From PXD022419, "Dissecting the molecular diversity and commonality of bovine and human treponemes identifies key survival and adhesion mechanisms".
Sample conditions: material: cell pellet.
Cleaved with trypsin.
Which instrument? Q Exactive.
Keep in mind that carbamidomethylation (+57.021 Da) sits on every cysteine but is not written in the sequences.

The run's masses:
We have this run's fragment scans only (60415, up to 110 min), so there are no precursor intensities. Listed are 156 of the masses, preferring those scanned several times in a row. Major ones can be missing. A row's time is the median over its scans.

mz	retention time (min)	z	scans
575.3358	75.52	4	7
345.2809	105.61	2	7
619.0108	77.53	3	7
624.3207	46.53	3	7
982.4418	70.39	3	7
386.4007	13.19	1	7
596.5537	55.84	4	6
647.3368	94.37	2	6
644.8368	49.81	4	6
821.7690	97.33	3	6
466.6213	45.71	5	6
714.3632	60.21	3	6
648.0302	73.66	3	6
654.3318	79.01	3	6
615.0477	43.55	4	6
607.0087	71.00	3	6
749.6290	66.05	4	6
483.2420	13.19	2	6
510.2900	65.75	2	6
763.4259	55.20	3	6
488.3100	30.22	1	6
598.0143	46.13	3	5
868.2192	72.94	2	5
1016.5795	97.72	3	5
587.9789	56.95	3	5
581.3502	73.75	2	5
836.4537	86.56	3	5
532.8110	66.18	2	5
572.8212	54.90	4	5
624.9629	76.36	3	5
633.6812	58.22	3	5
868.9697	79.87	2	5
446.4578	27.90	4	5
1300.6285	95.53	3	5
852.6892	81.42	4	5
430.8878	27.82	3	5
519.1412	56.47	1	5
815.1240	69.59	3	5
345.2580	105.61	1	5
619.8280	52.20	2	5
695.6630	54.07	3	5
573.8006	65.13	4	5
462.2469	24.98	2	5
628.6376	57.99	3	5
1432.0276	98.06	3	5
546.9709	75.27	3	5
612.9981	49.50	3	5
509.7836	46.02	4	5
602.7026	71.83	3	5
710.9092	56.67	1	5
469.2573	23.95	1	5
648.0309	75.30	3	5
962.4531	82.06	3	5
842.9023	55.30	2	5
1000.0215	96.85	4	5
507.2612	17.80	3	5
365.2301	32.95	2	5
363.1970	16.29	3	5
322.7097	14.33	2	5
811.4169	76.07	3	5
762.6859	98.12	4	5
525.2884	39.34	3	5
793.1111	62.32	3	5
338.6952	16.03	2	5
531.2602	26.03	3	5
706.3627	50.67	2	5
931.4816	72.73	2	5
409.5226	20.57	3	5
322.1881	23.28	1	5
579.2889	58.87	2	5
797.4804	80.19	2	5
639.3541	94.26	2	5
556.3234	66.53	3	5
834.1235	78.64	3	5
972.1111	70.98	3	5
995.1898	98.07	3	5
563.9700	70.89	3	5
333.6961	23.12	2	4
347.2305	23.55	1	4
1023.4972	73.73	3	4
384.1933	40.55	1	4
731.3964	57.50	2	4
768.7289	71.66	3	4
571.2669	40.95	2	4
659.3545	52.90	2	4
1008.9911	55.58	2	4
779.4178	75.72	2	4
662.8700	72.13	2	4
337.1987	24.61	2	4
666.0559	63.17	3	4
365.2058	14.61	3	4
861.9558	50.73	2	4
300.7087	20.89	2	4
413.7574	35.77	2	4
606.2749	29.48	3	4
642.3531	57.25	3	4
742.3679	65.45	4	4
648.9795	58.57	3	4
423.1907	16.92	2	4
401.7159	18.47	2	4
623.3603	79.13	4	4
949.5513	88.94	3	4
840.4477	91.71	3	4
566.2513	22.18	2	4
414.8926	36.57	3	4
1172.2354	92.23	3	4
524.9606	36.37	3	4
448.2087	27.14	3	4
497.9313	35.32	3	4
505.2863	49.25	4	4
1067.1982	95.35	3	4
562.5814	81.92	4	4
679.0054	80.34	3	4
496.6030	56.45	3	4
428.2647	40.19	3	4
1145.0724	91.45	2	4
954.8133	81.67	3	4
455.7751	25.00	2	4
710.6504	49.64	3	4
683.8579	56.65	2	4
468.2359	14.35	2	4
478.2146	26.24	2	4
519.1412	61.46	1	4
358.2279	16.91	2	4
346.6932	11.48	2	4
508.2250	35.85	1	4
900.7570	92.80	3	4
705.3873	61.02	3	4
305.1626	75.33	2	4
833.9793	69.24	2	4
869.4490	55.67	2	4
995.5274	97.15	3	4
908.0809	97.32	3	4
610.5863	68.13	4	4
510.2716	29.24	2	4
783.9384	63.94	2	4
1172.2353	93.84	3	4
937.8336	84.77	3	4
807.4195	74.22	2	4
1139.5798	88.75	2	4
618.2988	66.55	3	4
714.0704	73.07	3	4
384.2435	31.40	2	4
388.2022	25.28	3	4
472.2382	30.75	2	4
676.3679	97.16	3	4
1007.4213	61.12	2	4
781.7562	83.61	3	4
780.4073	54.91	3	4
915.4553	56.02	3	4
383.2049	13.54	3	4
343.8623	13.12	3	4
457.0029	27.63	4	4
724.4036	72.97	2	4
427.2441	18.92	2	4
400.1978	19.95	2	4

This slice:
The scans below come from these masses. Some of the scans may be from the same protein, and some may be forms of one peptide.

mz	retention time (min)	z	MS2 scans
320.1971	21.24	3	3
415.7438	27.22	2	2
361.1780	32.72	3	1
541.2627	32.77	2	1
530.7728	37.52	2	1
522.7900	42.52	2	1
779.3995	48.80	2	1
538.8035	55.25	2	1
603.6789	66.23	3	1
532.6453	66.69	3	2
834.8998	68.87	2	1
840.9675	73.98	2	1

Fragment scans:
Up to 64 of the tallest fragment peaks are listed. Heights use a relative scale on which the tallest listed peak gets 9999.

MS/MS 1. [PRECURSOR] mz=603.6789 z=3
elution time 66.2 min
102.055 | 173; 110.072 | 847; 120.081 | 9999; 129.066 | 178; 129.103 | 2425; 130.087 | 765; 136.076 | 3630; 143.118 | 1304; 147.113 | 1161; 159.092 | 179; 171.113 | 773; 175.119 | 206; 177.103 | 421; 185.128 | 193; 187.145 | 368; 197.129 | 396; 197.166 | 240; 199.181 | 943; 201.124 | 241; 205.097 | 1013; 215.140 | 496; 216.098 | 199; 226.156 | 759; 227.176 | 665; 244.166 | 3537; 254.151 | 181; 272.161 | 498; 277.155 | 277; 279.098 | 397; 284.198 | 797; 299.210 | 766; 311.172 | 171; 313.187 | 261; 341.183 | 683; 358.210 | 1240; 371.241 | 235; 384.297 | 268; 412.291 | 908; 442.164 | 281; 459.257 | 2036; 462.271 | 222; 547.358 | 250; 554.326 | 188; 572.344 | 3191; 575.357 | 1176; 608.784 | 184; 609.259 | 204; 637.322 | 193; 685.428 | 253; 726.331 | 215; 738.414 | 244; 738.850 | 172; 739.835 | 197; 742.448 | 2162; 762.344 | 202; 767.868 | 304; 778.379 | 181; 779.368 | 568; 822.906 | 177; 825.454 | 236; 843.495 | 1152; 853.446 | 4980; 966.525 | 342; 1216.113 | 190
Match: KGILYYDITGILTNPK
ID confidence: near certain
Competing matches: none close
What each peak is: y1 at 147.113 | y2 at 244.166 | y3 at 358.210 | y4 at 459.257 | y5 at 572.344 | y6 at 685.428 | y7 at 742.448 | y8 at 843.495 | b3 at 299.210 | b4 at 412.291 | b5 at 575.357 | b6 at 738.414 | b7 at 853.446 | b8 at 966.525 | y1-18 at 129.103 | y1-17 at 130.087 | y2-18 at 226.156 | y3-17 at 341.183 | y5-18 at 554.326 | a4 at 384.297 | a5 at 547.358 | a7 at 825.454 | internal GI-28 at 143.118 | internal GI at 171.113 | internal IT-28 at 187.145 | internal IT-18 at 197.129 | internal IL-28 at 199.181 | internal IT at 215.140 | internal TN at 216.098 | internal IL at 227.176 | internal ITG-18 at 254.151 | internal ITG at 272.161 | internal LY at 277.155 | internal YD at 279.098 | internal GIL at 284.198 | internal YYD at 442.164 | Y immonium at 136.076

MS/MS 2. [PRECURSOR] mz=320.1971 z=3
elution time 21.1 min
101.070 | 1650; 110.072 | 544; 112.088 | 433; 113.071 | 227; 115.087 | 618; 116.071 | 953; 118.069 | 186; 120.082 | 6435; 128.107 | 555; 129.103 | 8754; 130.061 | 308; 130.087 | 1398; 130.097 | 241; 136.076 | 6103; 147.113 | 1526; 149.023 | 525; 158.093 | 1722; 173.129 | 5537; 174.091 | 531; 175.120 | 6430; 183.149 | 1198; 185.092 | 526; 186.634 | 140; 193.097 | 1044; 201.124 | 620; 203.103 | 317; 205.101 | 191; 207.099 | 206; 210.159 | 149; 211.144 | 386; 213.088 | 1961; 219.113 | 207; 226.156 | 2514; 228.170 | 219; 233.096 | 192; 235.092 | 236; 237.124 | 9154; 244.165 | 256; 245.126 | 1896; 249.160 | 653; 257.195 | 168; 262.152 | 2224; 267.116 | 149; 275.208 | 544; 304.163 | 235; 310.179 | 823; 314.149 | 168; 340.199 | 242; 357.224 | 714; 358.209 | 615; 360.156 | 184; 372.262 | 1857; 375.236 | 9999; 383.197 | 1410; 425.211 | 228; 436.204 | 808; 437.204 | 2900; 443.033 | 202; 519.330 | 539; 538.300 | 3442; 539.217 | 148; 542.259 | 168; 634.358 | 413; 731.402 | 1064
Match: KVPDFPKK
ID confidence: near certain
Competing matches: none close
What each peak is: y1 at 147.113 | y2 at 275.208 | y3 at 372.262 | y3^2 at 186.634 | y4 at 519.330 | y5 at 634.358 | b2 at 228.170 | y1-18 at 129.103 | y1-17 at 130.087 | b2-18 at 210.159 | b2-17 at 211.144 | F immonium at 120.082

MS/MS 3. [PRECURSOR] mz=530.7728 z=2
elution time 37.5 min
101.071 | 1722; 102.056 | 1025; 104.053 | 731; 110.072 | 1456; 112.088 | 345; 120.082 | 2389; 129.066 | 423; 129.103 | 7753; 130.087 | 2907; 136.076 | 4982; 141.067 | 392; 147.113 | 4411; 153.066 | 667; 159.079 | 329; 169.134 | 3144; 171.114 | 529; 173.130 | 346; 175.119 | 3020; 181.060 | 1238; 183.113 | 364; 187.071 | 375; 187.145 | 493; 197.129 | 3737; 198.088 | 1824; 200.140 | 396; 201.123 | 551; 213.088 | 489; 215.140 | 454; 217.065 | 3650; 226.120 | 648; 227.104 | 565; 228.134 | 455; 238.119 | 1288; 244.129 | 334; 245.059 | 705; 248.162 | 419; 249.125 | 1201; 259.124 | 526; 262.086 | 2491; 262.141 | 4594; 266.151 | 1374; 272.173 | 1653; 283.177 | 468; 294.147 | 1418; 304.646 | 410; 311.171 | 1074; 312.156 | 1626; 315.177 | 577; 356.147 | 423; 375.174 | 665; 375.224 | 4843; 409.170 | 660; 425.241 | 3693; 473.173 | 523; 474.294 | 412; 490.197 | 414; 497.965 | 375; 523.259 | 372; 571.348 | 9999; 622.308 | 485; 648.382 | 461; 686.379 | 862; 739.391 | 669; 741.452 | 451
Match: M(ox)NLDPVLDK
ID confidence: near certain
Competing matches: none close
What each peak is: y1 at 147.113 | y2 at 262.141 | y3 at 375.224 | y4 at 474.294 | y5 at 571.348 | y6 at 686.379 | b2 at 262.086 | b3 at 375.174 | b4 at 490.197 | y1-18 at 129.103 | y1-17 at 130.087 | y2-18 at 244.129 | b2-64 at 198.088 | b2-17 at 245.059 | b3-64 at 311.171 | b4-17 at 473.173 | internal DPV at 312.156 | internal LDPV at 425.241 | M immonium at 104.053

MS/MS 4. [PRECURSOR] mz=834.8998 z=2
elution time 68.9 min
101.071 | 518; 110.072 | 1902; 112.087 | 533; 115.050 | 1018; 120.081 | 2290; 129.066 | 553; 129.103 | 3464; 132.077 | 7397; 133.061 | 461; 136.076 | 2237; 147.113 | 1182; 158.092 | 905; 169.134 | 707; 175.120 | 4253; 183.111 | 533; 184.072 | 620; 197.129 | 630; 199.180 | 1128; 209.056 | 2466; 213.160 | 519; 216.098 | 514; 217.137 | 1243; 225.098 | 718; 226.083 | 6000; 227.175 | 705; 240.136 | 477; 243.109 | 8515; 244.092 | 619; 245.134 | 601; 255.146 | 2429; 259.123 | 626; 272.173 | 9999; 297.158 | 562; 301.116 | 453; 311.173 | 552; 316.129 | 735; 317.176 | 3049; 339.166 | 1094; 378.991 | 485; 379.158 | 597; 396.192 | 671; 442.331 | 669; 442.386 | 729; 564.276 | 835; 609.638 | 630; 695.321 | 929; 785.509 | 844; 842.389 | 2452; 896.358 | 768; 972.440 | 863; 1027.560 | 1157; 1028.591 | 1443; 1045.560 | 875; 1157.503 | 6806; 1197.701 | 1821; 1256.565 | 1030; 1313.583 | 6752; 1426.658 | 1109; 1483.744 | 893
Match: NQIGVWEFMYEPR
ID confidence: near certain
Competing matches: none close
What each peak is: y1 at 175.120 | y2 at 272.173 | y4 at 564.276 | y5 at 695.321 | y6 at 842.389 | y8 at 1157.503 | y9 at 1256.565 | y10 at 1313.583 | y11 at 1426.658 | b2 at 243.109 | y1-17 at 158.092 | y2-17 at 255.146 | b2-18 at 225.098 | b2-17 at 226.083 | b3-17 at 339.166 | b4-17 at 396.192 | internal WE at 316.129 | Q immonium at 101.071 | R-17 immonium at 112.087 | F immonium at 120.081 | Y immonium at 136.076

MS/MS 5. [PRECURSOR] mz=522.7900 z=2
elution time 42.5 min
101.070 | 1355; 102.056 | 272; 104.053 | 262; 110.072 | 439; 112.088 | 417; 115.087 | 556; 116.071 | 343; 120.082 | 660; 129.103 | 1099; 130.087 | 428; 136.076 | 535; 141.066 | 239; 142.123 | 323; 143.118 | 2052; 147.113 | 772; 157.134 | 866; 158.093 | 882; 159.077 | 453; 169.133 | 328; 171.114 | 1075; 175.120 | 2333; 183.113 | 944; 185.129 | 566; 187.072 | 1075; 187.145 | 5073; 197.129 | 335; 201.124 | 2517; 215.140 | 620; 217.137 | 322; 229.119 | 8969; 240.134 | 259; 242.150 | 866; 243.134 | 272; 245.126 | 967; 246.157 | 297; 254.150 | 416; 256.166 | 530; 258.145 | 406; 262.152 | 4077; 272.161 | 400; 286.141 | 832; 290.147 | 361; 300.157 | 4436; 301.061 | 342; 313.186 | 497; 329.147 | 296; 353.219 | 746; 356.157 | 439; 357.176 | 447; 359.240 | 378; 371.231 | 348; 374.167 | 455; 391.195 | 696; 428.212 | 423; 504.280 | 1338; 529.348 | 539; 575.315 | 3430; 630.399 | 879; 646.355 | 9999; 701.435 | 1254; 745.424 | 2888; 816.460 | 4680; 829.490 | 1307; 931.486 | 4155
Match: IDAVAAIESR
ID confidence: near certain
Competing matches: none close
What each peak is: y1 at 175.120 | y2 at 262.152 | y3 at 391.195 | y4 at 504.280 | y5 at 575.315 | y6 at 646.355 | y7 at 745.424 | y8 at 816.460 | y9 at 931.486 | b2 at 229.119 | b3 at 300.157 | y1-17 at 158.093 | y2-17 at 245.126 | y3-17 at 374.167 | a2 at 201.124 | a3 at 272.161 | internal AV-28 at 143.118 | internal AI-28 at 157.134 | internal DA-28 at 159.077 | internal AV at 171.114 | internal AI at 185.129 | internal DA at 187.072 | internal AVA at 242.150 | internal IE at 243.134 | internal AAI at 256.166 | internal DAV at 286.141 | internal AVAA at 313.186 | internal DAVA at 357.176 | E immonium at 102.056 | R-17 immonium at 112.088
Probable second peptide in the scan: TLQATGLLAR, charge 2, m/z 522.32; its peaks: b2 at 215.140 | y2 at 246.157 | y3 at 359.240 | y5 at 529.348 | y6 at 630.399 | y7 at 701.435 | y8 at 829.490

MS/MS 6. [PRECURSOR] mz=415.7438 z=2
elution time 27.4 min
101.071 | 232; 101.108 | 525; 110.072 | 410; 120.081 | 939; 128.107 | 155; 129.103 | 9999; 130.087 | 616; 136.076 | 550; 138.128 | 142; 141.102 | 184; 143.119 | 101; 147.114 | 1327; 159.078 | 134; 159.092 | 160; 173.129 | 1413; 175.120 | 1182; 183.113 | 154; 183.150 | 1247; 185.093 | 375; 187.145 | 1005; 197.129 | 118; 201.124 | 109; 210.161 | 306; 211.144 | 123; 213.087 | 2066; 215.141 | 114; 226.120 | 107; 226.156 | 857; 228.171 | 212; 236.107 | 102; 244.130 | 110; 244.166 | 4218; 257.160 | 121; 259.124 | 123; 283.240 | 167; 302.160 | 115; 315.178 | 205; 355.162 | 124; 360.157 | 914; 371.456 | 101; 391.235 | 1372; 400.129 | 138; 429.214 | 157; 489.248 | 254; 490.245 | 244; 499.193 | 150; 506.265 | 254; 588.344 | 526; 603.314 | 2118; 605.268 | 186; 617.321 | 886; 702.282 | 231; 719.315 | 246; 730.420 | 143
Compared with scan 2, this peptide measures about 128.10 Da lighter. The peaks in common include that scan's b2 and y1. Shifted by that mass: that scan's y3 to 244.166 (y2 here), y4 to 391.235 (y3 here), y5 to 506.265 (y4 here).
Match: KVPDFPK
ID confidence: near certain
Competing matches: none close
What each peak is: y1 at 147.114 | y2 at 244.166 | y3 at 391.235 | y4 at 506.265 | y5 at 603.314 | y5^2 at 302.160 | b2 at 228.171 | y1-18 at 129.103 | y1-17 at 130.087 | y2-18 at 226.156 | b2-18 at 210.161 | b2-17 at 211.144 | a1 at 101.108 | internal PDF at 360.157 | F immonium at 120.081

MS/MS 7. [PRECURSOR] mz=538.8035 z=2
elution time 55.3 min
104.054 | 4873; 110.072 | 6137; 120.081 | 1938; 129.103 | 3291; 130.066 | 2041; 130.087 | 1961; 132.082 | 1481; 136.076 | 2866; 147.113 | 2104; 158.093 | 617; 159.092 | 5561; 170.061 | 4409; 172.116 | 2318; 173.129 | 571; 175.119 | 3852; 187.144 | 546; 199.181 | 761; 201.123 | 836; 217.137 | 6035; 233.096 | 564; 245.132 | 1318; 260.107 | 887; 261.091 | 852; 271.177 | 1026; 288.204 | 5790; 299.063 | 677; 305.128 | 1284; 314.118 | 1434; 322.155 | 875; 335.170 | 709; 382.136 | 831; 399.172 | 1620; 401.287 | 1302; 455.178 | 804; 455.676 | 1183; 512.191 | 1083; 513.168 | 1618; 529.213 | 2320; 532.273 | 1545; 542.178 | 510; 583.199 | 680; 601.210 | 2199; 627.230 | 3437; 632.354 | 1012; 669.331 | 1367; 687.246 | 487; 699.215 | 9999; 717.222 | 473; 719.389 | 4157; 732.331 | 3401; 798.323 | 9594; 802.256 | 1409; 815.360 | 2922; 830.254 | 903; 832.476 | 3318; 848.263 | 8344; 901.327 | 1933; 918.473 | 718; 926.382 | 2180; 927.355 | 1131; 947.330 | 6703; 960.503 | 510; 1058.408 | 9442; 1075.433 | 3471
Match: MLLSACILR
ID confidence: near certain
Competing matches: none close
What each peak is: y1 at 175.119 | y2 at 288.204 | y3 at 401.287 | y5 at 632.354 | y6 at 719.389 | y7 at 832.476 | b2 at 245.132 | y1-17 at 158.093 | y2-17 at 271.177 | a2 at 217.137 | M immonium at 104.054

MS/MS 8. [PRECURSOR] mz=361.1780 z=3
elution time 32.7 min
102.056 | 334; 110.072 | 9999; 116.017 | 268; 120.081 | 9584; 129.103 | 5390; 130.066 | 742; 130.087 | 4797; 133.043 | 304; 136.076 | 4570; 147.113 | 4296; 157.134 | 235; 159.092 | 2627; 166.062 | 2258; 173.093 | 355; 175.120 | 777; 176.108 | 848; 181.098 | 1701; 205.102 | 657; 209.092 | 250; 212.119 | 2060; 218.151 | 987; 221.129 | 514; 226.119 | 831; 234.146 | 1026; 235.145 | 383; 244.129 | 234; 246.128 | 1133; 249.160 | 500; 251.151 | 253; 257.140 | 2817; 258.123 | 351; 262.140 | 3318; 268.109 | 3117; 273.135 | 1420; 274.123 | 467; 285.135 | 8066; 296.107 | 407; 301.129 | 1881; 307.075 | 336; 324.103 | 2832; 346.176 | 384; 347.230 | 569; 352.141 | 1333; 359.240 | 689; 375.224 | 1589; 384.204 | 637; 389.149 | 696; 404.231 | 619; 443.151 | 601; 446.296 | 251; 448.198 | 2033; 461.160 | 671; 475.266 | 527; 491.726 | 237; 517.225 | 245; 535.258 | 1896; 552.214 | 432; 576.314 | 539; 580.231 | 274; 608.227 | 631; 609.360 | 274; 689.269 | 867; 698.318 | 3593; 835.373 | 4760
Match: VFHYCLDK
ID confidence: near certain
Competing matches: none close
What each peak is: y1 at 147.113 | y2 at 262.140 | y3 at 375.224 | y4 at 535.258 | y5 at 698.318 | y6 at 835.373 | y7^2 at 491.726 | b3 at 384.204 | y1-18 at 129.103 | y1-17 at 130.087 | y2-18 at 244.129 | internal CL-28 at 246.128 | internal FH-28 at 257.140 | internal HY-28 at 273.135 | internal CL at 274.123 | internal FH at 285.135 | internal YC-28 at 296.107 | internal HY at 301.129 | internal YC at 324.103 | internal CLD at 389.149 | internal FHY at 448.198 | internal HYC at 461.160 | internal YCLD at 552.214 | internal FHYC at 608.227 | H immonium at 110.072 | F immonium at 120.081 | C(cam) immonium at 133.043 | Y immonium at 136.076

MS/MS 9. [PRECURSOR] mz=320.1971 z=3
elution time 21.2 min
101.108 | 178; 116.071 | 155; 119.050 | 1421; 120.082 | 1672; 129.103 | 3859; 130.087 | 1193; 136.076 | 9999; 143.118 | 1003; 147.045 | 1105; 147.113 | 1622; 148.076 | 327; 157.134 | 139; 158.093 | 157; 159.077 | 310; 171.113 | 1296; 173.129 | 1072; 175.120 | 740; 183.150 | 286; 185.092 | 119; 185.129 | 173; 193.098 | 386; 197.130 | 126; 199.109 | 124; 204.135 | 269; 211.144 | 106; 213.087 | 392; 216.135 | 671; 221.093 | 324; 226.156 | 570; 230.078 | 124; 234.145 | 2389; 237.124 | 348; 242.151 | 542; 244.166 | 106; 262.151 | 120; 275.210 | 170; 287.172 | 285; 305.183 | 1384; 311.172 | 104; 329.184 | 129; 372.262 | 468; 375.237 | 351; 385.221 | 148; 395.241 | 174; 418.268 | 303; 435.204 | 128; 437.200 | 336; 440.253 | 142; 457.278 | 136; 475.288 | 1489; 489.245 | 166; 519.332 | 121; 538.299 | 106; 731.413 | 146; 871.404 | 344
The same precursor as scan 2 and at about the same time. Recurring here: scan 2's y1, y2, y3 and y4.
Match: KVPDFPKK
ID confidence: very likely
Competing matches: none close
What each peak is: y1 at 147.113 | y2 at 275.210 | y3 at 372.262 | y4 at 519.332 | y6 at 731.413 | b4 at 440.253 | y1-18 at 129.103 | y1-17 at 130.087 | b2-17 at 211.144 | a1 at 101.108 | F immonium at 120.082

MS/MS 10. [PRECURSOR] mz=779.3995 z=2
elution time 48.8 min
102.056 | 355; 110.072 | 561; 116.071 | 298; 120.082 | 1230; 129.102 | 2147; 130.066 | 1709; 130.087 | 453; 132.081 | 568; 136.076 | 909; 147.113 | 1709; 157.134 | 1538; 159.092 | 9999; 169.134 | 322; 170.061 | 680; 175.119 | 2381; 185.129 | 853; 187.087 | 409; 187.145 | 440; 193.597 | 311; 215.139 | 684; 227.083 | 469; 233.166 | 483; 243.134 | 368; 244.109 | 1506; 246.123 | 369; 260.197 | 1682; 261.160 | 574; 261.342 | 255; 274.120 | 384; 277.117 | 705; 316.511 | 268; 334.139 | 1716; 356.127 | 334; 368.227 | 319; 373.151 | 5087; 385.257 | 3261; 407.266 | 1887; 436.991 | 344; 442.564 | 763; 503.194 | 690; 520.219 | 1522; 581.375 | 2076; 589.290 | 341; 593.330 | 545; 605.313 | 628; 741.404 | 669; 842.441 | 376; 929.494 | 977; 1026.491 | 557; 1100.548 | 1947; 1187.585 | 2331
Match: LAWSGNSTCPVPIR
ID confidence: near certain
Competing matches: none close
What each peak is: y1 at 175.119 | y3 at 385.257 | y5 at 581.375 | y6 at 741.404 | y7 at 842.441 | y8 at 929.494 | y10 at 1100.548 | y11 at 1187.585 | b2 at 185.129 | y3-17 at 368.227 | y9-17 at 1026.491 | a2 at 157.134 | internal WS-28 at 246.123 | internal WS at 274.120 | internal PVPI at 407.266 | W immonium at 159.092

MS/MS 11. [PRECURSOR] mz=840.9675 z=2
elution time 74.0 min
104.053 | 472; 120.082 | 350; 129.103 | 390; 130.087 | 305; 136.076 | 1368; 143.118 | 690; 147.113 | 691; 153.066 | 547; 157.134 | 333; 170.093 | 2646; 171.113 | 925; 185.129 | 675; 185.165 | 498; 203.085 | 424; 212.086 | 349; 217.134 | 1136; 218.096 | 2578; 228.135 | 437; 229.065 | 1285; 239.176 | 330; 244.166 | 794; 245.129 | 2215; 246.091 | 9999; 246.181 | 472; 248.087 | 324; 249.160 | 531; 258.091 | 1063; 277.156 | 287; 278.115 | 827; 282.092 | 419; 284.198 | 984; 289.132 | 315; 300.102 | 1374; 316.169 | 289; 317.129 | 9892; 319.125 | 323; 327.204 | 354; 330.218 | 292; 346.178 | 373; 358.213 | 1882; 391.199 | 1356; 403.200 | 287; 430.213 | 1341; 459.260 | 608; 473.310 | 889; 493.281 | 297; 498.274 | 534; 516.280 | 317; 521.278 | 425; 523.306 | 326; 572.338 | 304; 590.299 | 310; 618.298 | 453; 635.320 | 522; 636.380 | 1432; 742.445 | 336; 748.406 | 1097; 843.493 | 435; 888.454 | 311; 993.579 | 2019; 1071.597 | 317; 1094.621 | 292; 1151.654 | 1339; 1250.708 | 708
Against scan 1, the neutral mass is about 128.09 Da lighter. Shared peaks include scan 1's y1, y2, y3, y4, y5, y7 and y8. Moved by the same mass: that scan's b3 to 171.113 (b2 here), b4 to 284.198 (b3 here).
Match: GILYYDITGILTNPK
ID confidence: very likely
Competing matches: none close
What each peak is: y1 at 147.113 | y2 at 244.166 | y3 at 358.213 | y4 at 459.260 | y5 at 572.338 | y7 at 742.445 | y8 at 843.493 | y10 at 1071.597 | b2 at 171.113 | b3 at 284.198 | y1-18 at 129.103 | y1-17 at 130.087 | a2 at 143.118 | Y immonium at 136.076
Probable second peptide in the scan: NMALVGTPFIYNLVK, charge 2, m/z 840.46; its peaks: b2 at 246.091 | y2 at 246.181 | b3 at 317.129 | b4 at 430.213 | y4 at 473.310 | y8 at 993.579 | y9 at 1094.621 | y10 at 1151.654 | y11 at 1250.708

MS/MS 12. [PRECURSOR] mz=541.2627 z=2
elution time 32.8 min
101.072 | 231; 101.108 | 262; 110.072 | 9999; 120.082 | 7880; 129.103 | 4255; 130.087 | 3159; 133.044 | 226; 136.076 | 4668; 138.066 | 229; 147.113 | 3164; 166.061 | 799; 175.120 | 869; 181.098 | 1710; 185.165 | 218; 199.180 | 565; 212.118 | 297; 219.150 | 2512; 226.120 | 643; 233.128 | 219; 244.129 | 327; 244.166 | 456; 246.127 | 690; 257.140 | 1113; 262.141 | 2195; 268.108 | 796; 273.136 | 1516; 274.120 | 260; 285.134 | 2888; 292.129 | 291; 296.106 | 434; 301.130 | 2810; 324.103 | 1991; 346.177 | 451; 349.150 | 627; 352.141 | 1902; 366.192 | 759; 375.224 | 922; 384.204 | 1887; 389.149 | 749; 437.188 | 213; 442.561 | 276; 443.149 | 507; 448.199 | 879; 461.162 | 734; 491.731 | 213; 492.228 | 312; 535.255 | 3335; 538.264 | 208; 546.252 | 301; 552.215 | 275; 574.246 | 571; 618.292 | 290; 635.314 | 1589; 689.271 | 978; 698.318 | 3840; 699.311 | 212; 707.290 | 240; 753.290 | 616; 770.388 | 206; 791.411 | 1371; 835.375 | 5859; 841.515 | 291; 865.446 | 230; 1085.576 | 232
Same neutral mass as scan 8, in a different charge state and at about the same time. Shared peaks include scan 8's b3, y1, y2, y3, y4, y5, y6 and y7^2.
Match: VFHYCLDK
ID confidence: near certain
Competing matches: none close
What each peak is: y1 at 147.113 | y2 at 262.141 | y3 at 375.224 | y4 at 535.255 | y5 at 698.318 | y6 at 835.375 | y7^2 at 491.731 | b3 at 384.204 | b5 at 707.290 | y1-18 at 129.103 | y1-17 at 130.087 | y2-18 at 244.129 | b3-18 at 366.192 | a2 at 219.150 | internal CL-28 at 246.127 | internal FH-28 at 257.140 | internal HY-28 at 273.136 | internal CL at 274.120 | internal FH at 285.134 | internal YC-28 at 296.106 | internal HY at 301.130 | internal YC at 324.103 | internal CLD at 389.149 | internal YCL at 437.188 | internal FHY at 448.199 | internal HYC at 461.162 | internal YCLD at 552.215 | internal HYCL at 574.246 | K immonium at 101.108 | H immonium at 110.072 | F immonium at 120.082 | C(cam) immonium at 133.044 | Y immonium at 136.076
Probable second peptide in the scan: YQGVPYAER, charge 2, m/z 541.77; its peaks: y1 at 175.120 | b2 at 292.129 | b3 at 349.150 | y4 at 538.264 | y5 at 635.314 | y7 at 791.411

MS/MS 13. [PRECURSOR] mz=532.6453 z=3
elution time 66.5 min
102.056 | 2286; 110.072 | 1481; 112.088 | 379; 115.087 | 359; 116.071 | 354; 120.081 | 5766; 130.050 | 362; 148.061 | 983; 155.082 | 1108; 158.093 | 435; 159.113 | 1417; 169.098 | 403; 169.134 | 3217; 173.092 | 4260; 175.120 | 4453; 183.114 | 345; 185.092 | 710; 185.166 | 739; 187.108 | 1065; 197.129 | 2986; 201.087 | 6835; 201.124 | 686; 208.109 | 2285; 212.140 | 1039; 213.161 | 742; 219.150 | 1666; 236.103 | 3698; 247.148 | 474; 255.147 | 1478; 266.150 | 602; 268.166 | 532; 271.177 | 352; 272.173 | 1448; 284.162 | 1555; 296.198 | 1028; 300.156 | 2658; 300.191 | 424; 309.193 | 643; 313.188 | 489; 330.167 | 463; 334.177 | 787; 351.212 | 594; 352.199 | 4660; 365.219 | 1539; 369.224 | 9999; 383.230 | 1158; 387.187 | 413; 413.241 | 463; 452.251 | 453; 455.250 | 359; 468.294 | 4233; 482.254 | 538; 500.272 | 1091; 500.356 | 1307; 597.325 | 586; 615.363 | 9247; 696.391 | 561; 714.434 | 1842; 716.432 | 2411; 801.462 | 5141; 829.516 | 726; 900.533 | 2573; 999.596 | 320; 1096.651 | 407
Match: not identified

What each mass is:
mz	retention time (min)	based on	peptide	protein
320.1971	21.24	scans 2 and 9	KVPDFPKK	apt
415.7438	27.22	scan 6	KVPDFPK	apt
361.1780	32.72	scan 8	VFHYCLDK	apt
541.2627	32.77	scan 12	VFHYCLDK	apt
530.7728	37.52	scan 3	M(ox)NLDPVLDK	apt
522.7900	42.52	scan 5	IDAVAAIESR	apt
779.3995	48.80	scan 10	LAWSGNSTCPVPIR	ppnK
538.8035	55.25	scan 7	MLLSACILR	ppnK
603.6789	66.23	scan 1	KGILYYDITGILTNPK	apt
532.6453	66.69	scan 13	no label	-
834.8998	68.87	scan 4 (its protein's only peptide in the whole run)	NQIGVWEFMYEPR	Methyltransferase (A0AAE6IVX1) (rests on one peptide)
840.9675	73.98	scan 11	GILYYDITGILTNPK	apt

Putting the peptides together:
- Scans 1, 2, 3, 5, 6, 8, 9, 11 and 12: 7 peptides of Adenine phosphoribosyltransferase (apt, A0A0B7GVQ0, Treponema phagedenis). These scans cover residues 58-66, 70-100 and 110-119 of its 234 residues.
- Scans 7 and 10: 2 peptides of NAD kinase (ppnK, A0A0B7GUI0, Treponema phagedenis). These scans cover residues 118-126 and 277-290 of its 290 residues.